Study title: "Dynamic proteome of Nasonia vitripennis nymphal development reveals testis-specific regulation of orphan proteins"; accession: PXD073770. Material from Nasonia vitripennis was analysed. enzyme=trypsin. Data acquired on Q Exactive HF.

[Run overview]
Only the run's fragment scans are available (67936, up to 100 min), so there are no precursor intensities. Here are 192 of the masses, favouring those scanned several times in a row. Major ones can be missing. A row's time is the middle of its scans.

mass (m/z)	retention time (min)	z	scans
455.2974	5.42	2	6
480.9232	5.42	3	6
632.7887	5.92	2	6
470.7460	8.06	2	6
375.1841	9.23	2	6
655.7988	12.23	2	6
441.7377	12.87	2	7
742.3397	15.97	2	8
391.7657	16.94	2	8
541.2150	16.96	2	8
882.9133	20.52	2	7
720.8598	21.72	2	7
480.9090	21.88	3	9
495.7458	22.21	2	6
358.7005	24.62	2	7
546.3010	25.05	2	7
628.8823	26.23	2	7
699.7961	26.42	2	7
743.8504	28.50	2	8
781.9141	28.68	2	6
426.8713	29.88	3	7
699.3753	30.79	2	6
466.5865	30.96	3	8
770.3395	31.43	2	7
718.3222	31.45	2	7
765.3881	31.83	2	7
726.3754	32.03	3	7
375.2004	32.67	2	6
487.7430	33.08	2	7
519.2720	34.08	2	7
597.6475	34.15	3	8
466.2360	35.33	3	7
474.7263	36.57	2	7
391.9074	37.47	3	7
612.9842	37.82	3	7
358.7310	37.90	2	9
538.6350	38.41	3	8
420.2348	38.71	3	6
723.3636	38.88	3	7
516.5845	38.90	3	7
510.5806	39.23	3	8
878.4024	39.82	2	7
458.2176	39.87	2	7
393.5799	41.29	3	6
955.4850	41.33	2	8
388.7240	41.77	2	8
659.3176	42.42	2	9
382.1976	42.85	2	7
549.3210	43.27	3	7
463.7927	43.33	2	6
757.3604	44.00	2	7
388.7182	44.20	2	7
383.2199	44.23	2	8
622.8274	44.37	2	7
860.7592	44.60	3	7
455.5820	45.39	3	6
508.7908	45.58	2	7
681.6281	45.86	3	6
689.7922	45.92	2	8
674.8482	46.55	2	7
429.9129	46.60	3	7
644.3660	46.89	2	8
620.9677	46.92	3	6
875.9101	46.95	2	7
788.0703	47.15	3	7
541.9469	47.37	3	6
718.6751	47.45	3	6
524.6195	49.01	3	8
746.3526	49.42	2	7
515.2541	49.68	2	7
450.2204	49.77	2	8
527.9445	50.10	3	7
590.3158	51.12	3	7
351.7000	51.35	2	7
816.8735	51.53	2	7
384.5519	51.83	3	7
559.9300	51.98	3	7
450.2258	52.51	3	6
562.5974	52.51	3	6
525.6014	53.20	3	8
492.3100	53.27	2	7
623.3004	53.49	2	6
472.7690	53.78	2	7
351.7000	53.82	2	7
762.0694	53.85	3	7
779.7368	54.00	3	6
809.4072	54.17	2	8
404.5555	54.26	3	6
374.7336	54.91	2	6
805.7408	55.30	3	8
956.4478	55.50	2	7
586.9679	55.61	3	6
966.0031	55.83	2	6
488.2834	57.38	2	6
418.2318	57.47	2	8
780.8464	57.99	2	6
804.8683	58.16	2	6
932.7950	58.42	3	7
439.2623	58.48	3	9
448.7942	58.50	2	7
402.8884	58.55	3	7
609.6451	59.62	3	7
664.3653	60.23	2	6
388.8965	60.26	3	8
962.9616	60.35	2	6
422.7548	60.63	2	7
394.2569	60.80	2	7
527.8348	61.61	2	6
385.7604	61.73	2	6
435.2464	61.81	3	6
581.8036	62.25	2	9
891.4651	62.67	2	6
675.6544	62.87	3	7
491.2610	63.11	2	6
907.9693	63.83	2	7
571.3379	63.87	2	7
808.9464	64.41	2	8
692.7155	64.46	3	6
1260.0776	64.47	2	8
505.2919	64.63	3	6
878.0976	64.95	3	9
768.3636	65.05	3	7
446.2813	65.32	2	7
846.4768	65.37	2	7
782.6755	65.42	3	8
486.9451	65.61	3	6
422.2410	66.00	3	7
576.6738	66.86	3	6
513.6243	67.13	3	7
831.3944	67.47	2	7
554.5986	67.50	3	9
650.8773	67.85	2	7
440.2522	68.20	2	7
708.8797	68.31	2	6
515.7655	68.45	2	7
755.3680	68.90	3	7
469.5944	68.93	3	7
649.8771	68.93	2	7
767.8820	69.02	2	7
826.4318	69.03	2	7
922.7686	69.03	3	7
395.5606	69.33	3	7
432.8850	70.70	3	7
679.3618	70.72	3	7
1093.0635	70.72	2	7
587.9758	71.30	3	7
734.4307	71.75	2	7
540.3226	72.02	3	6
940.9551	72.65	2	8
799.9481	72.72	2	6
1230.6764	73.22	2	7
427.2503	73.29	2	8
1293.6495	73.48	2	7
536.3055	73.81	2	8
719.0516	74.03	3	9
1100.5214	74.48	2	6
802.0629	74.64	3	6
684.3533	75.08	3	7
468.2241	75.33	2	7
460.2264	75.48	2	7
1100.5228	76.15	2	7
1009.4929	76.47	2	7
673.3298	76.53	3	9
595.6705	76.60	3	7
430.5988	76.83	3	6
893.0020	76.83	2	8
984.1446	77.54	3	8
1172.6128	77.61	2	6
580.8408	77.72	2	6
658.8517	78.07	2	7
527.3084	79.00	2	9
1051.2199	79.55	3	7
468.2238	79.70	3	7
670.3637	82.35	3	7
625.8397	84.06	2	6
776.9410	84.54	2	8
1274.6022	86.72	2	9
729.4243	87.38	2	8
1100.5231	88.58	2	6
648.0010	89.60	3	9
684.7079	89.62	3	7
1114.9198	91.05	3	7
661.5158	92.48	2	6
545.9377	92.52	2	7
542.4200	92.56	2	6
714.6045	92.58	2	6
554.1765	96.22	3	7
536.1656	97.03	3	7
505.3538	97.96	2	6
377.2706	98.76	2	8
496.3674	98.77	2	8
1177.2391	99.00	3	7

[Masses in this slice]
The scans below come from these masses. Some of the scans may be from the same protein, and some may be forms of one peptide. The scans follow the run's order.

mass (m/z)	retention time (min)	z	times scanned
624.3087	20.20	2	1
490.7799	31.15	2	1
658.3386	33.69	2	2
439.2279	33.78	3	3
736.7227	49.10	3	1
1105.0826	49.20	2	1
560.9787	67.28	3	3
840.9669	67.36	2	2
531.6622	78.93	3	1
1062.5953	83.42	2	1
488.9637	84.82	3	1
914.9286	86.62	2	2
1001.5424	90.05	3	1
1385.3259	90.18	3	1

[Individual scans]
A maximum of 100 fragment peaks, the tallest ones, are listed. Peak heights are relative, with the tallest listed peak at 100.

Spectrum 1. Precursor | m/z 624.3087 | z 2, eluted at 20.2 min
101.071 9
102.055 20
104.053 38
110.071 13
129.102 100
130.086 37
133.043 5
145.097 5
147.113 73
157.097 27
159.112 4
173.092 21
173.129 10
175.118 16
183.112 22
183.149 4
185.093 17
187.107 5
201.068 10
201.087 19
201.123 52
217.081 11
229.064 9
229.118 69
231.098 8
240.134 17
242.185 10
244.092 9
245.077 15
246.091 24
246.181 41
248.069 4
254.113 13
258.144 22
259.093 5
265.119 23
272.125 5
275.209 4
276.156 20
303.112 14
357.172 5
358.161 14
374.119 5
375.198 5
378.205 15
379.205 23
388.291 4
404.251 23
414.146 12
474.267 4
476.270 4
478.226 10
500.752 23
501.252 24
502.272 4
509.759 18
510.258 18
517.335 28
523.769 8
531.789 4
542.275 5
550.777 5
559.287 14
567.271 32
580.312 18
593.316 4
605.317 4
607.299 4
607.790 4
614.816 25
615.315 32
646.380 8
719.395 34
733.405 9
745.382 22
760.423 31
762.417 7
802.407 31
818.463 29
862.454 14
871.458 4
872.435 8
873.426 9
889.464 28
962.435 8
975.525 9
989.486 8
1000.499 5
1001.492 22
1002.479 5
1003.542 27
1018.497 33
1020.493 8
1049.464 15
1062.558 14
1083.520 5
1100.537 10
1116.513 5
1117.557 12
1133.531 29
Peak assignments:
E immonium 102.055
y1-18 129.102
y1-17 130.086
y1 147.113
a2 201.123
b2 229.118
y2-18 258.144
y2 276.156
b3 358.161
DEE internal 374.119
y3 404.251
y8-18^2 500.752
y8-18^2 13C 501.252
y8^2 509.759
y8^2 13C 510.258
y4 517.335
y9^2 567.271
y5 646.380
y6 760.423
y7-18 871.458
y7-17 872.435
y7 889.464
y8-18 1000.499
y8 1018.497
y9-17 1116.513
y9 1133.531
Potential peptides:
* LDEENELKEK as its M+1 isotope - confident, 99%
Source protein: Dynamin-type G domain-containing protein (A0A7M7H638)

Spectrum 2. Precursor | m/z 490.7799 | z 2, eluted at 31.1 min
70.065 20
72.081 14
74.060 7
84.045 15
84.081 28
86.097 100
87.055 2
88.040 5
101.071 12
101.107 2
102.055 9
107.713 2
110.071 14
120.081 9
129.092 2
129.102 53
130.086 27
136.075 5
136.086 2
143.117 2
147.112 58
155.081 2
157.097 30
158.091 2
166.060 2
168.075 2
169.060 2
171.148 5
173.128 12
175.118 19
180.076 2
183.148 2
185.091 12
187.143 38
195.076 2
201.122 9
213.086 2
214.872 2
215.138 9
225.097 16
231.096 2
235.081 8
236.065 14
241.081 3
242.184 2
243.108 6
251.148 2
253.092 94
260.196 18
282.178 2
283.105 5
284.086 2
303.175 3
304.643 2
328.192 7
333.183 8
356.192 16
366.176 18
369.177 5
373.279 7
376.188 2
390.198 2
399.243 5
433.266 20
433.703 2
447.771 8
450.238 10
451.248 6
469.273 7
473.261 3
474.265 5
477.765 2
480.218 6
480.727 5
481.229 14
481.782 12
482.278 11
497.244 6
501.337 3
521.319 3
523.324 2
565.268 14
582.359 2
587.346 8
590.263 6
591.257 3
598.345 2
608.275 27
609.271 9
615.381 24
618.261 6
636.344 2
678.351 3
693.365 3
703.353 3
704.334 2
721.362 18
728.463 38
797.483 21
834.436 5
Peak assignments:
Q-17 immonium 84.045
K-17 immonium 84.081
L/I immonium 86.097
N immonium 87.055
a1 88.040
Q immonium 101.071
K immonium 101.107
H immonium 110.071
y1-18 129.102
y1-17 130.086
y1 147.112
a2 225.097
b2-18 235.081
y2-18 242.184
NQ internal 243.108
HI internal 251.148
b2 253.092
y2 260.196
b5^2 304.643
INQ internal 356.192
b3 366.176
y3 373.279
y7^2 433.266
INQL internal 469.273
b4 480.218
y4 501.337
b5-18 590.263
b5-17 591.257
y5-17 598.345
b5 608.275
y5 615.381
a6 693.365
b6-18 703.353
b6-17 704.334
b6 721.362
y6 728.463
b7 834.436
Potential peptides:
* DHINQLLK - confident, 99%
Source protein: Dynamin-type G domain-containing protein (A0A7M7H638)

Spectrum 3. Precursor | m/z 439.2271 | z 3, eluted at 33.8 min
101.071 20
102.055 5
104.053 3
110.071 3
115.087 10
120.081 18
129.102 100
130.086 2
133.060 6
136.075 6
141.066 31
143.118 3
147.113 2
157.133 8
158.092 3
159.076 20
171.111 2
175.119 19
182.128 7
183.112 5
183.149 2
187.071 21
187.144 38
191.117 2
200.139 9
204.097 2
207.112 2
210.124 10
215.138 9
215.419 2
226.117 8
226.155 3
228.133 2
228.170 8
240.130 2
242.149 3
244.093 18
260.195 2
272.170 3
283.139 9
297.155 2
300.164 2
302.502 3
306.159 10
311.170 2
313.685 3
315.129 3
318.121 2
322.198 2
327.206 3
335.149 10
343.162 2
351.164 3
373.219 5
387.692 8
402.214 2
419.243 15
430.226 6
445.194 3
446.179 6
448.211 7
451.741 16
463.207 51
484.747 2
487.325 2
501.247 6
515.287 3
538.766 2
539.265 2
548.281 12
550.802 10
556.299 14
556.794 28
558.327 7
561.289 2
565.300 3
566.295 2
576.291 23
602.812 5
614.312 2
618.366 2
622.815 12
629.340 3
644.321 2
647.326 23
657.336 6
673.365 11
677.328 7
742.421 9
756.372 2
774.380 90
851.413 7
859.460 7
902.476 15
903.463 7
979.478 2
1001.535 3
Peak assignments:
Q immonium 101.071
E immonium 102.055
M immonium 104.053
y1-17 158.092
a2 159.076
y1 175.119
b2 187.071
y3^2 210.124
y2 306.159
b6-18^2 311.170
b3 315.129
DQV internal 343.162
y6^2 387.692
y3-17 402.214
y3 419.243
y7^2 451.741
y4 548.281
y9-18^2 556.299
y9-17^2 556.794
y9^2 565.300
y10-17^2 614.312
y10^2 622.815
y5 677.328
y6-18 756.372
y6 774.380
y7 902.476
y8 1001.535
Potential peptides:
* ADQVKPEELMR - confident, 99%
Source protein: Dynamin-type G domain-containing protein (A0A7M7H638)

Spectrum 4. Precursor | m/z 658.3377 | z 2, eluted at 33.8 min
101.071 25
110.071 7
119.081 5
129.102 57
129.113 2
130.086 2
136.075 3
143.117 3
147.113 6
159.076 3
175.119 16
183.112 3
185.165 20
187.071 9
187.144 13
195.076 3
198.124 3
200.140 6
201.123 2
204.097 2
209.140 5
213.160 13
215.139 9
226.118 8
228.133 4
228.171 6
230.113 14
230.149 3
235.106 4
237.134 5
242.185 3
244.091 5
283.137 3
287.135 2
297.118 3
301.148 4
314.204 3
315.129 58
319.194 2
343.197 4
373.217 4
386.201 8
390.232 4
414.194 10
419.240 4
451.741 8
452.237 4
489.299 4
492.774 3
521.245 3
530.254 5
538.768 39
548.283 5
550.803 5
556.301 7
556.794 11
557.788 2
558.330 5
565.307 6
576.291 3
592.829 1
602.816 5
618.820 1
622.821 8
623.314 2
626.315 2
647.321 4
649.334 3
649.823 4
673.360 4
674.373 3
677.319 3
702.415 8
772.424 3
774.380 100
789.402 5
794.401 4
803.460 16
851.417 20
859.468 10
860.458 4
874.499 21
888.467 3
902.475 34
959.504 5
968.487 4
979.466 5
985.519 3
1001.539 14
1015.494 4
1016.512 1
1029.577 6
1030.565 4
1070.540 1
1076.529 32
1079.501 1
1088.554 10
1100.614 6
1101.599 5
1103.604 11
Same neutral mass as scan 3, in a different charge state and at about the same time. The peaks in common include scan 3's y4, y5, y6, y7, y7^2, y8, y9^2 and y10^2.
Peak assignments:
Q immonium 101.071
R immonium 129.113
a2 159.076
y1 175.119
b2 187.071
a3 287.135
b3-18 297.118
b3 315.129
a4 386.201
b4 414.194
y3 419.240
y7^2 451.741
y4 548.283
y9-18^2 556.301
y9-17^2 556.794
y9^2 565.307
y10^2 622.821
parent-18^2 649.334
parent-17^2 649.823
y5 677.319
y6 774.380
y7 902.475
y8 1001.539
Potential peptides:
* ADQVKPEELMR - confident, 99%
Source protein: Dynamin-type G domain-containing protein (A0A7M7H638)

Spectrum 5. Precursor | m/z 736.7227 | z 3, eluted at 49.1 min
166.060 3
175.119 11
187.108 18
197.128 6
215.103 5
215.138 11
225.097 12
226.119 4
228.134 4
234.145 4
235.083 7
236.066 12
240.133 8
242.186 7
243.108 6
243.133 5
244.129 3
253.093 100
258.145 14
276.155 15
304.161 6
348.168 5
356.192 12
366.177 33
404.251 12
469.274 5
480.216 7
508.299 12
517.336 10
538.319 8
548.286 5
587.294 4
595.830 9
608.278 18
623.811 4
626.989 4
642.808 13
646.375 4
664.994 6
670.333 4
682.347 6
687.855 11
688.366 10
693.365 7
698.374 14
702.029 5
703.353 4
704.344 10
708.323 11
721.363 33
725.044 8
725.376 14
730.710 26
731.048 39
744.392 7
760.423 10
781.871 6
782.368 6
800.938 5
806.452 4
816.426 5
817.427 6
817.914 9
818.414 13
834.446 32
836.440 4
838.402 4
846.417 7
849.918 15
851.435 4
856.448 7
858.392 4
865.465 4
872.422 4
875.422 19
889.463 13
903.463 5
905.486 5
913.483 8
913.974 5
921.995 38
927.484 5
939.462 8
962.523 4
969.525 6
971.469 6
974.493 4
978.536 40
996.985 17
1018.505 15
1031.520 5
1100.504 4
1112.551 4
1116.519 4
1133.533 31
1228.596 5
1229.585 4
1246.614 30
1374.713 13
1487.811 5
Relative to scan 2, the neutral mass is about 1227.60 Da heavier. The peaks in common include that scan's b2, b3, b4, b5, b6 and b7. Shifted by that mass: scan 2's y1 to 1374.713 (y11 here).
Peak assignments:
EL-28 internal 215.138
a2 225.097
IN internal 228.134
b2-18 235.083
LK internal 242.186
NQ internal 243.108
EL internal 243.133
b2 253.093
y2-18 258.145
y2 276.155
b3-18 348.168
INQ internal 356.192
b3 366.177
y3 404.251
INQL internal 469.274
b4 480.216
y4 517.336
b9^2 538.319
b10^2 595.830
b5 608.278
y10^2 623.811
y5 646.375
y11^2 687.855
a6 693.365
b6-18 703.353
b6 721.363
parent-18^3 730.710
parent-17^3 731.048
y6 760.423
y13^2 800.938
a7 806.452
b7-17 817.427
b7 834.446
b14^2 846.417
y7 889.463
y15-17^2 913.483
y15^2 921.995
y16-18^2 969.525
y16^2 978.536
y8 1018.505
b17^2 1031.520
y9 1133.533
y10-18 1228.596
y10-17 1229.585
y10 1246.614
y11 1374.713
Potential peptides:
* DHINQLLKLDEENELKEK - confident, 99%
Source protein: Dynamin-type G domain-containing protein (A0A7M7H638)

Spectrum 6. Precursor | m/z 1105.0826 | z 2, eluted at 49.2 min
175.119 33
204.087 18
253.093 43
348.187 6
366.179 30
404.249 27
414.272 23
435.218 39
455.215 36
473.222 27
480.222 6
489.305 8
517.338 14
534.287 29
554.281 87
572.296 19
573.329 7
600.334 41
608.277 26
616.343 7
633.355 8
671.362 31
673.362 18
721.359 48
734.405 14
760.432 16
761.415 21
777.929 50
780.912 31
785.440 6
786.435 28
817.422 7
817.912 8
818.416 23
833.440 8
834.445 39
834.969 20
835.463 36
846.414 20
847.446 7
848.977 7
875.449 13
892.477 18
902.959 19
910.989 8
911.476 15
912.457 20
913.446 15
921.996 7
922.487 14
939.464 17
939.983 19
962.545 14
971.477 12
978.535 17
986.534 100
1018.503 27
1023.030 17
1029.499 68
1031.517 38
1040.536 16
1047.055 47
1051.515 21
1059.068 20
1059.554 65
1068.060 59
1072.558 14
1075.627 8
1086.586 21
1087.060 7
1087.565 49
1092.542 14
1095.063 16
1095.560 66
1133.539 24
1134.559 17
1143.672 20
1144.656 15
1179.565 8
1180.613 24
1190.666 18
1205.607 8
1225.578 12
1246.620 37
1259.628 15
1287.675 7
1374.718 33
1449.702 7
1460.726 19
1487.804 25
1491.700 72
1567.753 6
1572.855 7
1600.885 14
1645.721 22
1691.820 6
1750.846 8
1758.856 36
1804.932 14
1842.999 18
Peak assignments:
b2 253.093
b3 366.179
y3 404.249
b4 480.222
y4 517.338
b5 608.277
b6 721.359
y6 760.432
b7-17 817.422
b7 834.445
b14^2 846.414
b15^2 902.959
y15^2 921.996
b8 962.545
y16^2 978.535
y8 1018.503
b17-17^2 1023.030
b17^2 1031.517
y17^2 1047.055
b9 1075.627
parent-18^2 1095.560
y9 1133.539
b10 1190.666
y10 1246.620
y11 1374.718
y12 1487.804
y13 1600.885
b14 1691.820
b15 1804.932
y15 1842.999
Potential peptides:
* DHINQLLKLDEENELKEK as its M+1 isotope - confident, 99%
Source protein: Dynamin-type G domain-containing protein (A0A7M7H638)

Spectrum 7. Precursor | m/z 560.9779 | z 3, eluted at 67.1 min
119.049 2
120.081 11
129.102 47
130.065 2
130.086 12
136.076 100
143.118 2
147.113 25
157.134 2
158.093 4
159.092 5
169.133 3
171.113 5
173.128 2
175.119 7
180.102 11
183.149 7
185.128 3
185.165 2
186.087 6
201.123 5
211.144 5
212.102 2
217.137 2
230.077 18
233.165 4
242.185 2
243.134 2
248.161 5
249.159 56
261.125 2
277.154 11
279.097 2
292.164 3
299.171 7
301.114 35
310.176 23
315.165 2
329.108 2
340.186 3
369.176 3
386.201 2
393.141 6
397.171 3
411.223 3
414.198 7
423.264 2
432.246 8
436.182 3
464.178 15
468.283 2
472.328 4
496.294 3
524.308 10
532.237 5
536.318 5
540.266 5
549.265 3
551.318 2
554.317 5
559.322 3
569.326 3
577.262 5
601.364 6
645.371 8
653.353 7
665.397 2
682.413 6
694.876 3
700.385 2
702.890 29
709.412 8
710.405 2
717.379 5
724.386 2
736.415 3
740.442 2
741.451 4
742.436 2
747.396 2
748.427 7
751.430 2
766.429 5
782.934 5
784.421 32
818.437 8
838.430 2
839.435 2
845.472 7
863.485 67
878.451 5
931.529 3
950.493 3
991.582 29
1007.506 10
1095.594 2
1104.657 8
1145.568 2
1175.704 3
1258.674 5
Peak assignments:
y1-18 129.102
y1-17 130.086
Y immonium 136.076
y1 147.113
AI-28 internal 157.134
NA-28 internal 158.093
PL-28 internal 183.149
AI internal 185.128
NA internal 186.087
PL internal 211.144
DN internal 230.077
IK internal 242.185
LE internal 243.134
a2 249.159
b2 277.154
YD internal 279.097
y2-18 292.164
NAI internal 299.171
DNA internal 301.114
y2 310.176
PLE internal 340.186
YDN internal 393.141
DNAI internal 414.198
y3 423.264
y7^2 432.246
YDNA internal 464.178
KPLE internal 468.283
y8^2 496.294
y4 524.308
a5 549.265
PLETL internal 554.317
b5 577.262
y11^2 645.371
y5 653.353
y12^2 702.890
PLETLY internal 717.379
y6-18 748.427
y6 766.429
y13^2 784.421
b7 818.437
y7-18 845.472
y7 863.485
y8 991.582
y9 1104.657
y10 1175.704
b11 1258.674
Potential peptides:
* LYDNAIKPLETLYK - confident, 99%
Source protein: Dynamin-type G domain-containing protein (A0A7M7H638)
Apparently also in the isolation window: IM[+15.9949]IRPLVNALEYTK, 3+, precursor 559.65. Ions: y2 248.161, b2 261.125, y3 411.223, y4 540.266, y6 724.386, y7 838.430

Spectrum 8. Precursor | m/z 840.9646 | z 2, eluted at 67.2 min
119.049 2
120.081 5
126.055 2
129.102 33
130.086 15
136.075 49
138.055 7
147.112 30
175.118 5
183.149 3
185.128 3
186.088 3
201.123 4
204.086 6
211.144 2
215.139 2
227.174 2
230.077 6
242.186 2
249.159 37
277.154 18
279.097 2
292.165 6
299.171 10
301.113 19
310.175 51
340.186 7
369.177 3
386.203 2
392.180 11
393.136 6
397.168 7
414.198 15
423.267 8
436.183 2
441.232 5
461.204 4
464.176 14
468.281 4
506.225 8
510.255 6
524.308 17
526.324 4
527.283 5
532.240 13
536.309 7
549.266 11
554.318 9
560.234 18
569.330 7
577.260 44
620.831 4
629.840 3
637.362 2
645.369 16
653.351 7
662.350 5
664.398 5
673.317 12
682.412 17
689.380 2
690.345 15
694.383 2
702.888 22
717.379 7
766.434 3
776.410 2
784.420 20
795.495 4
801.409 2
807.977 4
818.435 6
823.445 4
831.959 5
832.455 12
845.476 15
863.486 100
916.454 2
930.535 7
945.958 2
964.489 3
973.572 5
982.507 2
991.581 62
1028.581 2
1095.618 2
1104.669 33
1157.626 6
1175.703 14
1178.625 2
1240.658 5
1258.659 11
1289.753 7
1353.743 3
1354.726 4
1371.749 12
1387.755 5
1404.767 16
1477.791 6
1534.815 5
The same neutral mass as scan 7, in a different charge state and at about the same time. Recurring here: scan 7's y6, y7, y8, y9, y10, y11^2, y12^2 and y13^2.
Peak assignments:
y1-18 129.102
y1-17 130.086
Y immonium 136.075
y1 147.112
PL-28 internal 183.149
AI internal 185.128
NA internal 186.088
PL internal 211.144
TL internal 215.139
DN internal 230.077
IK internal 242.186
a2 249.159
b2 277.154
YD internal 279.097
y2-18 292.165
NAI internal 299.171
DNA internal 301.113
y2 310.175
PLE internal 340.186
b3 392.180
DNAI internal 414.198
PLET internal 441.232
YDNA internal 464.176
KPLE internal 468.281
b4 506.225
y4 524.308
a5 549.266
PLETL internal 554.318
b5-17 560.234
b5 577.260
b11-18^2 620.831
b11^2 629.840
y11^2 645.369
y5 653.351
a6 662.350
b6-17 673.317
b6 690.345
y12-17^2 694.383
y12^2 702.888
PLETLY internal 717.379
y6 766.434
y13^2 784.420
b7-17 801.409
b7 818.435
parent-18^2 831.959
parent-17^2 832.455
y7-18 845.476
y7 863.486
y8-18 973.572
y8 991.581
b9 1028.581
y9 1104.669
b10 1157.626
y10 1175.703
b11-18 1240.658
b11 1258.659
y11 1289.753
b12-18 1353.743
b12-17 1354.726
b12 1371.749
y12-17 1387.755
y12 1404.767
b13 1534.815
Potential peptides:
* LYDNAIKPLETLYK - confident, 99%
Source protein: Dynamin-type G domain-containing protein (A0A7M7H638)

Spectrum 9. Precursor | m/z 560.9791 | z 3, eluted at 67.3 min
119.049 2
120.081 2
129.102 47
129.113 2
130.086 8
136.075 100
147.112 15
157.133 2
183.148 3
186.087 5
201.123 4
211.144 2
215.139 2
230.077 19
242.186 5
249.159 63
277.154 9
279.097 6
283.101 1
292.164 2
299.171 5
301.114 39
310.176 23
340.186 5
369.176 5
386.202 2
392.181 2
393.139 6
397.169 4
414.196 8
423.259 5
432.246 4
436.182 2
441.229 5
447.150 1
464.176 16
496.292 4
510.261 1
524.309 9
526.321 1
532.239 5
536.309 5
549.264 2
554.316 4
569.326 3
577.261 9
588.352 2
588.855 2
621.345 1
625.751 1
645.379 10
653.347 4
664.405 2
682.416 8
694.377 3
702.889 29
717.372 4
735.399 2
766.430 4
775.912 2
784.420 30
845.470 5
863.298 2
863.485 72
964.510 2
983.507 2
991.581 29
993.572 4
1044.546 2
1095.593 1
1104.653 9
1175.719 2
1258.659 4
The same neutral mass as scan 8, at another charge and at about the same time. Recurring here: scan 8's y5, y6, y7, y8, y9, y11^2, y12^2 and y13^2.
Peak assignments:
y1-18 129.102
y1-17 130.086
Y immonium 136.075
y1 147.112
PL-28 internal 183.148
NA internal 186.087
PL internal 211.144
TL internal 215.139
DN internal 230.077
IK internal 242.186
a2 249.159
b2 277.154
YD internal 279.097
y2-18 292.164
NAI internal 299.171
DNA internal 301.114
y2 310.176
PLE internal 340.186
b3 392.181
YDN internal 393.139
DNAI internal 414.196
y3 423.259
y7^2 432.246
YDNA internal 464.176
y8^2 496.292
y4 524.309
a5 549.264
PLETL internal 554.316
b5 577.261
y10^2 588.352
y10^2 13C 588.855
y11^2 645.379
y5 653.347
y12-17^2 694.377
y12^2 702.889
y6 766.430
y13-17^2 775.912
y13^2 784.420
y7-18 845.470
y7 863.485
y8 991.581
y9 1104.653
b11 1258.659
Potential peptides:
* LYDNAIKPLETLYK - confident, 99%
Source protein: Dynamin-type G domain-containing protein (A0A7M7H638)

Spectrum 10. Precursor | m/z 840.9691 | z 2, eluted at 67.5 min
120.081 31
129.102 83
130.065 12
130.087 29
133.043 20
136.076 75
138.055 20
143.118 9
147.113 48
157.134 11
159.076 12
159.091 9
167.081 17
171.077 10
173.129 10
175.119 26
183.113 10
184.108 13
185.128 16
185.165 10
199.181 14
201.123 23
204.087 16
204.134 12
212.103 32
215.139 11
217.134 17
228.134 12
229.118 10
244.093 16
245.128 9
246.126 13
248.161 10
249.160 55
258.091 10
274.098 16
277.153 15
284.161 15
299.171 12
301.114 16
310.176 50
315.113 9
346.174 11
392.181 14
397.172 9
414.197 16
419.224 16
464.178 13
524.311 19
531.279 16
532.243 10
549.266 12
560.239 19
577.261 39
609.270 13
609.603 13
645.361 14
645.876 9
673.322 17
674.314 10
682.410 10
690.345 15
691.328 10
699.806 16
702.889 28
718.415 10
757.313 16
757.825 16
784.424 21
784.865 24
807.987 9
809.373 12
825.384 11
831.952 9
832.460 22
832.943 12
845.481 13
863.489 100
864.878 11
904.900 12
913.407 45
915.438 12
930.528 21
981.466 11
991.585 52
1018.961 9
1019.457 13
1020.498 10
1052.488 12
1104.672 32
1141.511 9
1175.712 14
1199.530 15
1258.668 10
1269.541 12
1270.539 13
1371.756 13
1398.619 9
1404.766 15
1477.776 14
Same neutral mass as scan 9, in a different charge state and at about the same time. Shared peaks include scan 9's y1, y2, y4, y7, y8, y9, y12^2 and y13^2.
Peak assignments:
y1-18 129.102
y1-17 130.087
Y immonium 136.076
y1 147.113
a2 249.160
b2 277.153
NAI internal 299.171
DNA internal 301.114
y2 310.176
b3 392.181
DNAI internal 414.197
YDNA internal 464.178
y4 524.311
a5 549.266
b5-17 560.239
b5 577.261
b6-17 673.322
b6 690.345
y12^2 702.889
y13^2 784.424
parent-18^2 831.952
parent-17^2 832.460
y7-18 845.481
y7 863.489
y8 991.585
y9 1104.672
y10 1175.712
b11 1258.668
b12 1371.756
y12 1404.766
Potential peptides:
* LYDNAIKPLETLYK - probable, 90%
Source protein: Dynamin-type G domain-containing protein (A0A7M7H638)

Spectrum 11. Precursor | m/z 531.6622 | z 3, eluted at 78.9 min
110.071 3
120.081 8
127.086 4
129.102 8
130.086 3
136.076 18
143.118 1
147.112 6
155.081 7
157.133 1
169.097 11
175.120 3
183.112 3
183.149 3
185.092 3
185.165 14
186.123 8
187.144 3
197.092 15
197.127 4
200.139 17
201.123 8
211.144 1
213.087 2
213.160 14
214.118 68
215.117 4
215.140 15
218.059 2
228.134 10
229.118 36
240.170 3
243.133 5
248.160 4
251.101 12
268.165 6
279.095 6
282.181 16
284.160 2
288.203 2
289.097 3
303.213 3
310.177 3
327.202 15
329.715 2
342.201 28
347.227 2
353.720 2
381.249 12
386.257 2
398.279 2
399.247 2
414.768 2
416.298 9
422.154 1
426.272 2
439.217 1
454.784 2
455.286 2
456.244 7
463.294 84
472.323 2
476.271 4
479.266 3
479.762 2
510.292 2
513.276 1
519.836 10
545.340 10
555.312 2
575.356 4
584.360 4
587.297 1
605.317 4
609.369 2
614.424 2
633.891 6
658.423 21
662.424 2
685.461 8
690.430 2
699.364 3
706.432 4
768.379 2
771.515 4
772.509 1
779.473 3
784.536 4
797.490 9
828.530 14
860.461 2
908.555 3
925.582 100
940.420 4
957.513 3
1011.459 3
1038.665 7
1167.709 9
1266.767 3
Peak assignments:
PG-28 internal 127.086
y1-18 129.102
y1-17 130.086
y1 147.112
PG internal 155.081
IP-28 internal 183.149
IV-28 internal 185.165
a2 186.123
b2-17 197.092
y3-17^2 200.139
VE-28 internal 201.123
IP internal 211.144
IV internal 213.160
b2 214.118
EI-28 internal 215.140
NI internal 228.134
VE internal 229.118
EI internal 243.133
IPG internal 268.165
y2 303.213
b3-17 310.177
b3 327.202
y5^2 329.715
IVE internal 342.201
IPGI internal 381.249
y6^2 386.257
y7^2 414.768
y3 416.298
b4 426.272
y8-17^2 454.784
IVEI internal 455.286
NIVE internal 456.244
y8^2 463.294
PGILE internal 510.292
y9^2 519.836
y4 545.340
b5 555.312
y10-18^2 575.356
y10^2 584.360
y11^2 633.891
y5 658.423
y12^2 690.430
y6 771.515
y7 828.530
y8-17 908.555
y8 925.582
y9 1038.665
y10 1167.709
y11 1266.767
Potential peptides:
* VNIVEIPGILEIRK - confident, 99%
Source protein: Dynamin-type G domain-containing protein (A0A7M7H638)

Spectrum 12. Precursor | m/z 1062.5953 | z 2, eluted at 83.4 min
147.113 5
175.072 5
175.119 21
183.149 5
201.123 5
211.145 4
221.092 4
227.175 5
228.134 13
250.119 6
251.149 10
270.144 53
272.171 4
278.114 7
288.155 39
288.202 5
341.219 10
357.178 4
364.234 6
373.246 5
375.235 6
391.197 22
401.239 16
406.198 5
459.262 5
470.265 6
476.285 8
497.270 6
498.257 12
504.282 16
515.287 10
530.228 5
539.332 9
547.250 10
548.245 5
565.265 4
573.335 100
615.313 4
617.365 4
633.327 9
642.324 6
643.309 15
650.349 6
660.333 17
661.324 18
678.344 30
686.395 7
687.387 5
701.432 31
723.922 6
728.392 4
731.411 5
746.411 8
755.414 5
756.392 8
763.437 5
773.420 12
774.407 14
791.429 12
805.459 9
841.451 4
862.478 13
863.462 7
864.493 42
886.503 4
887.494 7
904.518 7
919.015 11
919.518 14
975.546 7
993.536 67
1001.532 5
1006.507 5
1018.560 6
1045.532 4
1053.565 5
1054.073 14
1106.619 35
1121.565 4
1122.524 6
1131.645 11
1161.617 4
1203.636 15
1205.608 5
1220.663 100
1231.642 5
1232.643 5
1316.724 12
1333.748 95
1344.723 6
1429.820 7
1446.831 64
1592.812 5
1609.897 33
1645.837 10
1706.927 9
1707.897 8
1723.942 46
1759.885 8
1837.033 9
Peak assignments:
b2 175.072
y1 175.119
SI internal 201.123
II internal 227.175
IN internal 228.134
NY-28 internal 250.119
b3-18 270.144
NY internal 278.114
b3 288.155
y2 288.202
IIN internal 341.219
NIE internal 357.178
a4 373.246
y3 375.235
INY internal 391.197
b4 401.239
IEY internal 406.198
y4-17 459.262
y4 476.285
b5-18 497.270
b5-17 498.257
IINY internal 504.282
b5 515.287
y5 573.335
a6 650.349
b6-18 660.333
b6-17 661.324
b6 678.344
y6 701.432
y12^2 723.922
a7 763.437
b7-18 773.420
b7-17 774.407
b7 791.429
y13^2 805.459
y14^2 862.478
y7 864.493
b8-18 886.503
b8-17 887.494
b8 904.518
y15^2 919.015
y15^2 13C 919.518
y8 993.536
b9-17 1001.532
b9 1018.560
parent-17^2 1054.073
y9 1106.619
b10 1131.645
y10-17 1203.636
y10 1220.663
y11-17 1316.724
y11 1333.748
y12-17 1429.820
y12 1446.831
y13 1609.897
y14-17 1706.927
y14 1723.942
y15 1837.033
Potential peptides:
* SSIINYLLNIEYKPTSLR - probable, 90%
Source protein: Dynamin-type G domain-containing protein (A0A7M7H638)

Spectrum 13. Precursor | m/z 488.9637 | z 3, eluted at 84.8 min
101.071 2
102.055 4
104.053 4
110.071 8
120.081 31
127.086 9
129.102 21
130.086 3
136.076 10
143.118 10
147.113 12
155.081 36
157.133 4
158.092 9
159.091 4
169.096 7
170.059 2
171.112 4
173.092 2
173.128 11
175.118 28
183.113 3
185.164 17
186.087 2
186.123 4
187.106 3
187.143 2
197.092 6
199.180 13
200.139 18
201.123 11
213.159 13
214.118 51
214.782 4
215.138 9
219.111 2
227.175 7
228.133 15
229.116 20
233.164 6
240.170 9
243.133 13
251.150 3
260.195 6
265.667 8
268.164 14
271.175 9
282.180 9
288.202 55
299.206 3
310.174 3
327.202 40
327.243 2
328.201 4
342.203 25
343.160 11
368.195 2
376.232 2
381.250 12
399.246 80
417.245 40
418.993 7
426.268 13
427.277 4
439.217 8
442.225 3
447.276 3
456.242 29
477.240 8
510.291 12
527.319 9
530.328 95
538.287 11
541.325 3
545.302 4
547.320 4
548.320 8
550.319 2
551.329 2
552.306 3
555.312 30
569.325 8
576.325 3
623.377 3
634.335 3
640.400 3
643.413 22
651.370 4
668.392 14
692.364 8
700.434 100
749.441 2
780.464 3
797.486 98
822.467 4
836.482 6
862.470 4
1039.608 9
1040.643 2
Relative to scan 11, this peptide measures about 128.10 Da lighter. Shared peaks include scan 11's b2, b3, b4 and b5. Shifted by that mass, divided by the ion's charge: scan 11's y2 to 175.118 (y1 here), y3 to 288.202 (y2 here), y4 to 417.245 (y3 here), y5 to 530.328 (y4 here), y5^2 to 265.667 (y4^2 here).
Peak assignments:
E immonium 102.055
PG-28 internal 127.086
GI-28 internal 143.118
PG internal 155.081
y1-17 158.092
GI internal 171.112
y1 175.118
IV-28 internal 185.164
a2 186.123
b2-17 197.092
IL-28 internal 199.180
NI-28 internal 200.139
VE-28 internal 201.123
IV internal 213.159
b2 214.118
EI-28 internal 215.138
IL internal 227.175
NI internal 228.133
VE internal 229.116
EI internal 243.133
y4^2 265.667
IPG internal 268.164
y2-17 271.175
y2 288.202
a3 299.206
b3-17 310.174
b3 327.202
IVE internal 342.203
IPGI internal 381.250
y7^2 399.246
y3 417.245
b4 426.268
y8-17^2 447.276
NIVE internal 456.242
PGILE internal 510.291
a5 527.319
y4 530.328
b5-17 538.287
b5 555.312
PGILEI internal 623.377
a6 640.400
y5 643.413
b6-17 651.370
b6 668.392
y6 700.434
y7-17 780.464
y7 797.486
b8 822.467
y9 1039.608
Potential peptides:
* VNIVEIPGILEIR - confident, 99%
Source protein: Dynamin-type G domain-containing protein (A0A7M7H638)

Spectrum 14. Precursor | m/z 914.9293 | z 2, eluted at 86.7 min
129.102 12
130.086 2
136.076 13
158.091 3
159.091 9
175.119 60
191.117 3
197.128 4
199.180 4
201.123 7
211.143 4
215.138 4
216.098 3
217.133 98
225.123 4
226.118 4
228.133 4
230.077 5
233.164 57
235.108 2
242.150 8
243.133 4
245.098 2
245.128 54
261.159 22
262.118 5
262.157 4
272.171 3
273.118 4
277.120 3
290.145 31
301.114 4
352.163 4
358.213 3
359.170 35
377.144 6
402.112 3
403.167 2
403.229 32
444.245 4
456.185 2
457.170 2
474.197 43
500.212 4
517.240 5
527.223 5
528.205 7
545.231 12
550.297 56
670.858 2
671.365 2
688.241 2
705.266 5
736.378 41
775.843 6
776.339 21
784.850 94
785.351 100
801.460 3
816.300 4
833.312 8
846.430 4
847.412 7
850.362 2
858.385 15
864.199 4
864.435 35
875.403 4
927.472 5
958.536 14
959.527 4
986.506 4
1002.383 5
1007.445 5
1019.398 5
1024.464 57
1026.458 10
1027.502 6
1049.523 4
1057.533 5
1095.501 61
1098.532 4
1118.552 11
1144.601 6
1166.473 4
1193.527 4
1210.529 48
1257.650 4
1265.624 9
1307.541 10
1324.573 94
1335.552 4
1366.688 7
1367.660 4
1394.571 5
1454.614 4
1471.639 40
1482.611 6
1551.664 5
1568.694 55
Peak assignments:
y1-17 158.091
W immonium 159.091
y1 175.119
FP-28 internal 217.133
ND internal 230.077
a2 233.164
FP internal 245.128
b2 261.159
FN internal 262.118
y2-17 273.118
y2 290.145
NDA internal 301.114
b3 358.213
PFN internal 359.170
FND internal 377.144
y3 403.229
PFND internal 474.197
PFNDA internal 545.231
y4 550.297
PFNDAC[+57.0215] internal 705.266
y5 736.378
y12-18^2 775.843
y12-17^2 776.339
y12^2 784.850
y12^2 13C 785.351
y6-18 846.430
y6-17 847.412
y13^2 858.385
y6 864.435
y7-17 1007.445
y7 1024.464
y8 1095.501
y9 1210.529
y10-17 1307.541
y10 1324.573
y11-17 1454.614
y11 1471.639
y12-17 1551.664
y12 1568.694
Potential peptides:
* LFPFNDAC[+57.0215]QWFIDR - confident, 99%
Source protein: Dynamin-type G domain-containing protein (A0A7M7H638)

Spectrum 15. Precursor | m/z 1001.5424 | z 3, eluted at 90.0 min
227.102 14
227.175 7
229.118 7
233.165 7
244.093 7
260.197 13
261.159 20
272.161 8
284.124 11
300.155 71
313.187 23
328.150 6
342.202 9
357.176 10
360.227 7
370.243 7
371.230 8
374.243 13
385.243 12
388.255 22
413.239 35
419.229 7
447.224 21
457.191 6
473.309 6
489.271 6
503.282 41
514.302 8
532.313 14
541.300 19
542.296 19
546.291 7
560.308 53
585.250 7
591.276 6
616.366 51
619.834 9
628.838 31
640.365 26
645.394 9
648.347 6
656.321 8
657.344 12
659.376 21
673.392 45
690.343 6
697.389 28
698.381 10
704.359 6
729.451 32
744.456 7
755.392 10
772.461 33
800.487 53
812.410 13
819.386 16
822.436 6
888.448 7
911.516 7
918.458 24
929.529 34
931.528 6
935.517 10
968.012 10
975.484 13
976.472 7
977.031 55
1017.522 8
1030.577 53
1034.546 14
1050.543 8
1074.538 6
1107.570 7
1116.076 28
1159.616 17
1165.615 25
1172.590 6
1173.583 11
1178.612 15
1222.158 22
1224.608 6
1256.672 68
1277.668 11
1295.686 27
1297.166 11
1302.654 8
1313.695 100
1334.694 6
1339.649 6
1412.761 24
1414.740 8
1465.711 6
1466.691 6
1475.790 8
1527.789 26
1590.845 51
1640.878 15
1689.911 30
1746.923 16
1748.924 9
Peak assignments:
PE internal 227.102
II internal 227.175
DI internal 229.118
IF-28 internal 233.165
DQ internal 244.093
y2 260.197
IF internal 261.159
a3 272.161
GPE internal 284.124
b3 300.155
PSK internal 313.187
PET internal 328.150
DII internal 342.202
LDQ internal 357.176
FLV internal 360.227
y3-18 370.243
y3-17 371.230
IIF internal 374.243
a4 385.243
y3 388.255
b4 413.239
PETE internal 457.191
IFLV internal 473.309
DIIF internal 489.271
y4 503.282
a5 532.313
PSKLD internal 541.300
b5-18 542.296
b5 560.308
y5 616.366
y11-18^2 619.834
y11^2 628.838
PSKLDV internal 640.365
a6 645.394
y12-18^2 648.347
b6 673.392
y6 729.451
y14-18^2 755.392
b7 772.461
y7 800.487
y8-18 911.516
y8 929.529
b8 935.517
y18^2 977.031
y9 1030.577
y19^2 1034.546
b9 1050.543
y20-17^2 1107.570
y20^2 1116.076
y10 1159.616
y21^2 1165.615
y22^2 1222.158
y11 1256.672
y23^2 1295.686
y12 1313.695
y13 1412.761
y14 1527.789
b14 1590.845
y15 1640.878
b15 1689.911
b16 1746.923
Potential peptides:
* ADIIFLVYDPSKLDVGPETEAILDQLK - confident, 99%
Source protein: Dynamin-type G domain-containing protein (A0A7M7H638)

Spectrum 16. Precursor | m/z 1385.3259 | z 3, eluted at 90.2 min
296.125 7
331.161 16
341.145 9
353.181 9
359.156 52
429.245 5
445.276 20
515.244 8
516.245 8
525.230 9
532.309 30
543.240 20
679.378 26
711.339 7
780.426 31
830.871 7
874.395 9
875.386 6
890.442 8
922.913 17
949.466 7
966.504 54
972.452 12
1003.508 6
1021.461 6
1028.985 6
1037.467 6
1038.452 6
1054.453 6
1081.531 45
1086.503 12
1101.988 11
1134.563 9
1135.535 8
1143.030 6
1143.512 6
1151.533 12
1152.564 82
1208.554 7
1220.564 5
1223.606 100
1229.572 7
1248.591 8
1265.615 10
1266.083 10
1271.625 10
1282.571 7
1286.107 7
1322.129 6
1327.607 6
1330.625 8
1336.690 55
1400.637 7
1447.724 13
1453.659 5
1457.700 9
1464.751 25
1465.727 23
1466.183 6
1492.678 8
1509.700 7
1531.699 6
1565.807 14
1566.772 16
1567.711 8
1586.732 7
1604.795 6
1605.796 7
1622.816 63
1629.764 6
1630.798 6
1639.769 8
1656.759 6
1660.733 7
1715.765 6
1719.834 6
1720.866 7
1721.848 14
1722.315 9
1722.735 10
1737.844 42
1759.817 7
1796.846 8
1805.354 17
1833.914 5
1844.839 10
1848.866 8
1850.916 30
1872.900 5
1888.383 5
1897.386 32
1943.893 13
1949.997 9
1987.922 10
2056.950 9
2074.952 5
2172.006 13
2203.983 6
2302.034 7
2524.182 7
Peak assignments:
a4 331.161
b4-18 341.145
PSPA internal 353.181
b4 359.156
y4 445.276
a6 515.244
PSPAY internal 516.245
b6-18 525.230
y5 532.309
b6 543.240
y6 679.378
y7 780.426
b9 874.395
y8 966.504
b10 1021.461
b19^2 1037.467
y9 1081.531
b20^2 1101.988
y10-18 1134.563
y10-17 1135.535
y10 1152.564
y11 1223.606
b12 1248.591
y24^2 1330.625
y12 1336.690
y13-17 1447.724
y13 1464.751
y14 1565.807
y15-18 1604.795
y15-17 1605.796
y15 1622.816
b15 1629.764
y16-18 1719.834
y16 1737.844
y32-17^2 1796.846
y32^2 1805.354
y17-17 1833.914
y33^2 1848.866
y17 1850.916
y18 1949.997
b21 2302.034
Potential peptides:
* TGAEPSPAYFNILMHGEEEEVLDGTQLAADWTFSGLQK as its M+2 isotope - confident, 99%
Source protein: Dynamin-type G domain-containing protein (A0A7M7H638)

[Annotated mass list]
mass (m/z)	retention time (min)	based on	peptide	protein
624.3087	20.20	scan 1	LDEENELKEK as its M+1 isotope	Dynamin-type G domain-containing protein (A0A7M7H638)
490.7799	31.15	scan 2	DHINQLLK	Dynamin-type G domain-containing protein (A0A7M7H638)
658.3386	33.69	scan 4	ADQVKPEELMR	Dynamin-type G domain-containing protein (A0A7M7H638)
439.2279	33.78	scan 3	ADQVKPEELMR	Dynamin-type G domain-containing protein (A0A7M7H638)
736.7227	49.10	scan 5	DHINQLLKLDEENELKEK	Dynamin-type G domain-containing protein (A0A7M7H638)
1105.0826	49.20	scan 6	DHINQLLKLDEENELKEK as its M+1 isotope	Dynamin-type G domain-containing protein (A0A7M7H638)
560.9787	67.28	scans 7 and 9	LYDNAIKPLETLYK	Dynamin-type G domain-containing protein (A0A7M7H638)
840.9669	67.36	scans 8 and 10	LYDNAIKPLETLYK	Dynamin-type G domain-containing protein (A0A7M7H638)
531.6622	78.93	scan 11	VNIVEIPGILEIRK	Dynamin-type G domain-containing protein (A0A7M7H638)
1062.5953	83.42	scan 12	SSIINYLLNIEYKPTSLR	Dynamin-type G domain-containing protein (A0A7M7H638)
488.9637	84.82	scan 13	VNIVEIPGILEIR	Dynamin-type G domain-containing protein (A0A7M7H638)
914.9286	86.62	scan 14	LFPFNDAC[+57.0215]QWFIDR	Dynamin-type G domain-containing protein (A0A7M7H638)
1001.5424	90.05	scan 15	ADIIFLVYDPSKLDVGPETEAILDQLK	Dynamin-type G domain-containing protein (A0A7M7H638)
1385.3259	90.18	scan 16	TGAEPSPAYFNILMHGEEEEVLDGTQLAADWTFSGLQK as its M+2 isotope	Dynamin-type G domain-containing protein (A0A7M7H638)

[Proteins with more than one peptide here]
- Scans 1, 2, 3, 4, 5, 6, 7, 8, 9, 10, 11, 12, 13, 14, 15 and 16: 11 peptides of Dynamin-type G domain-containing protein (A0A7M7H638). These scans cover residues 426-443, 459-472, 503-558, 580-593, 598-638 and 651-661 of its 885 residues.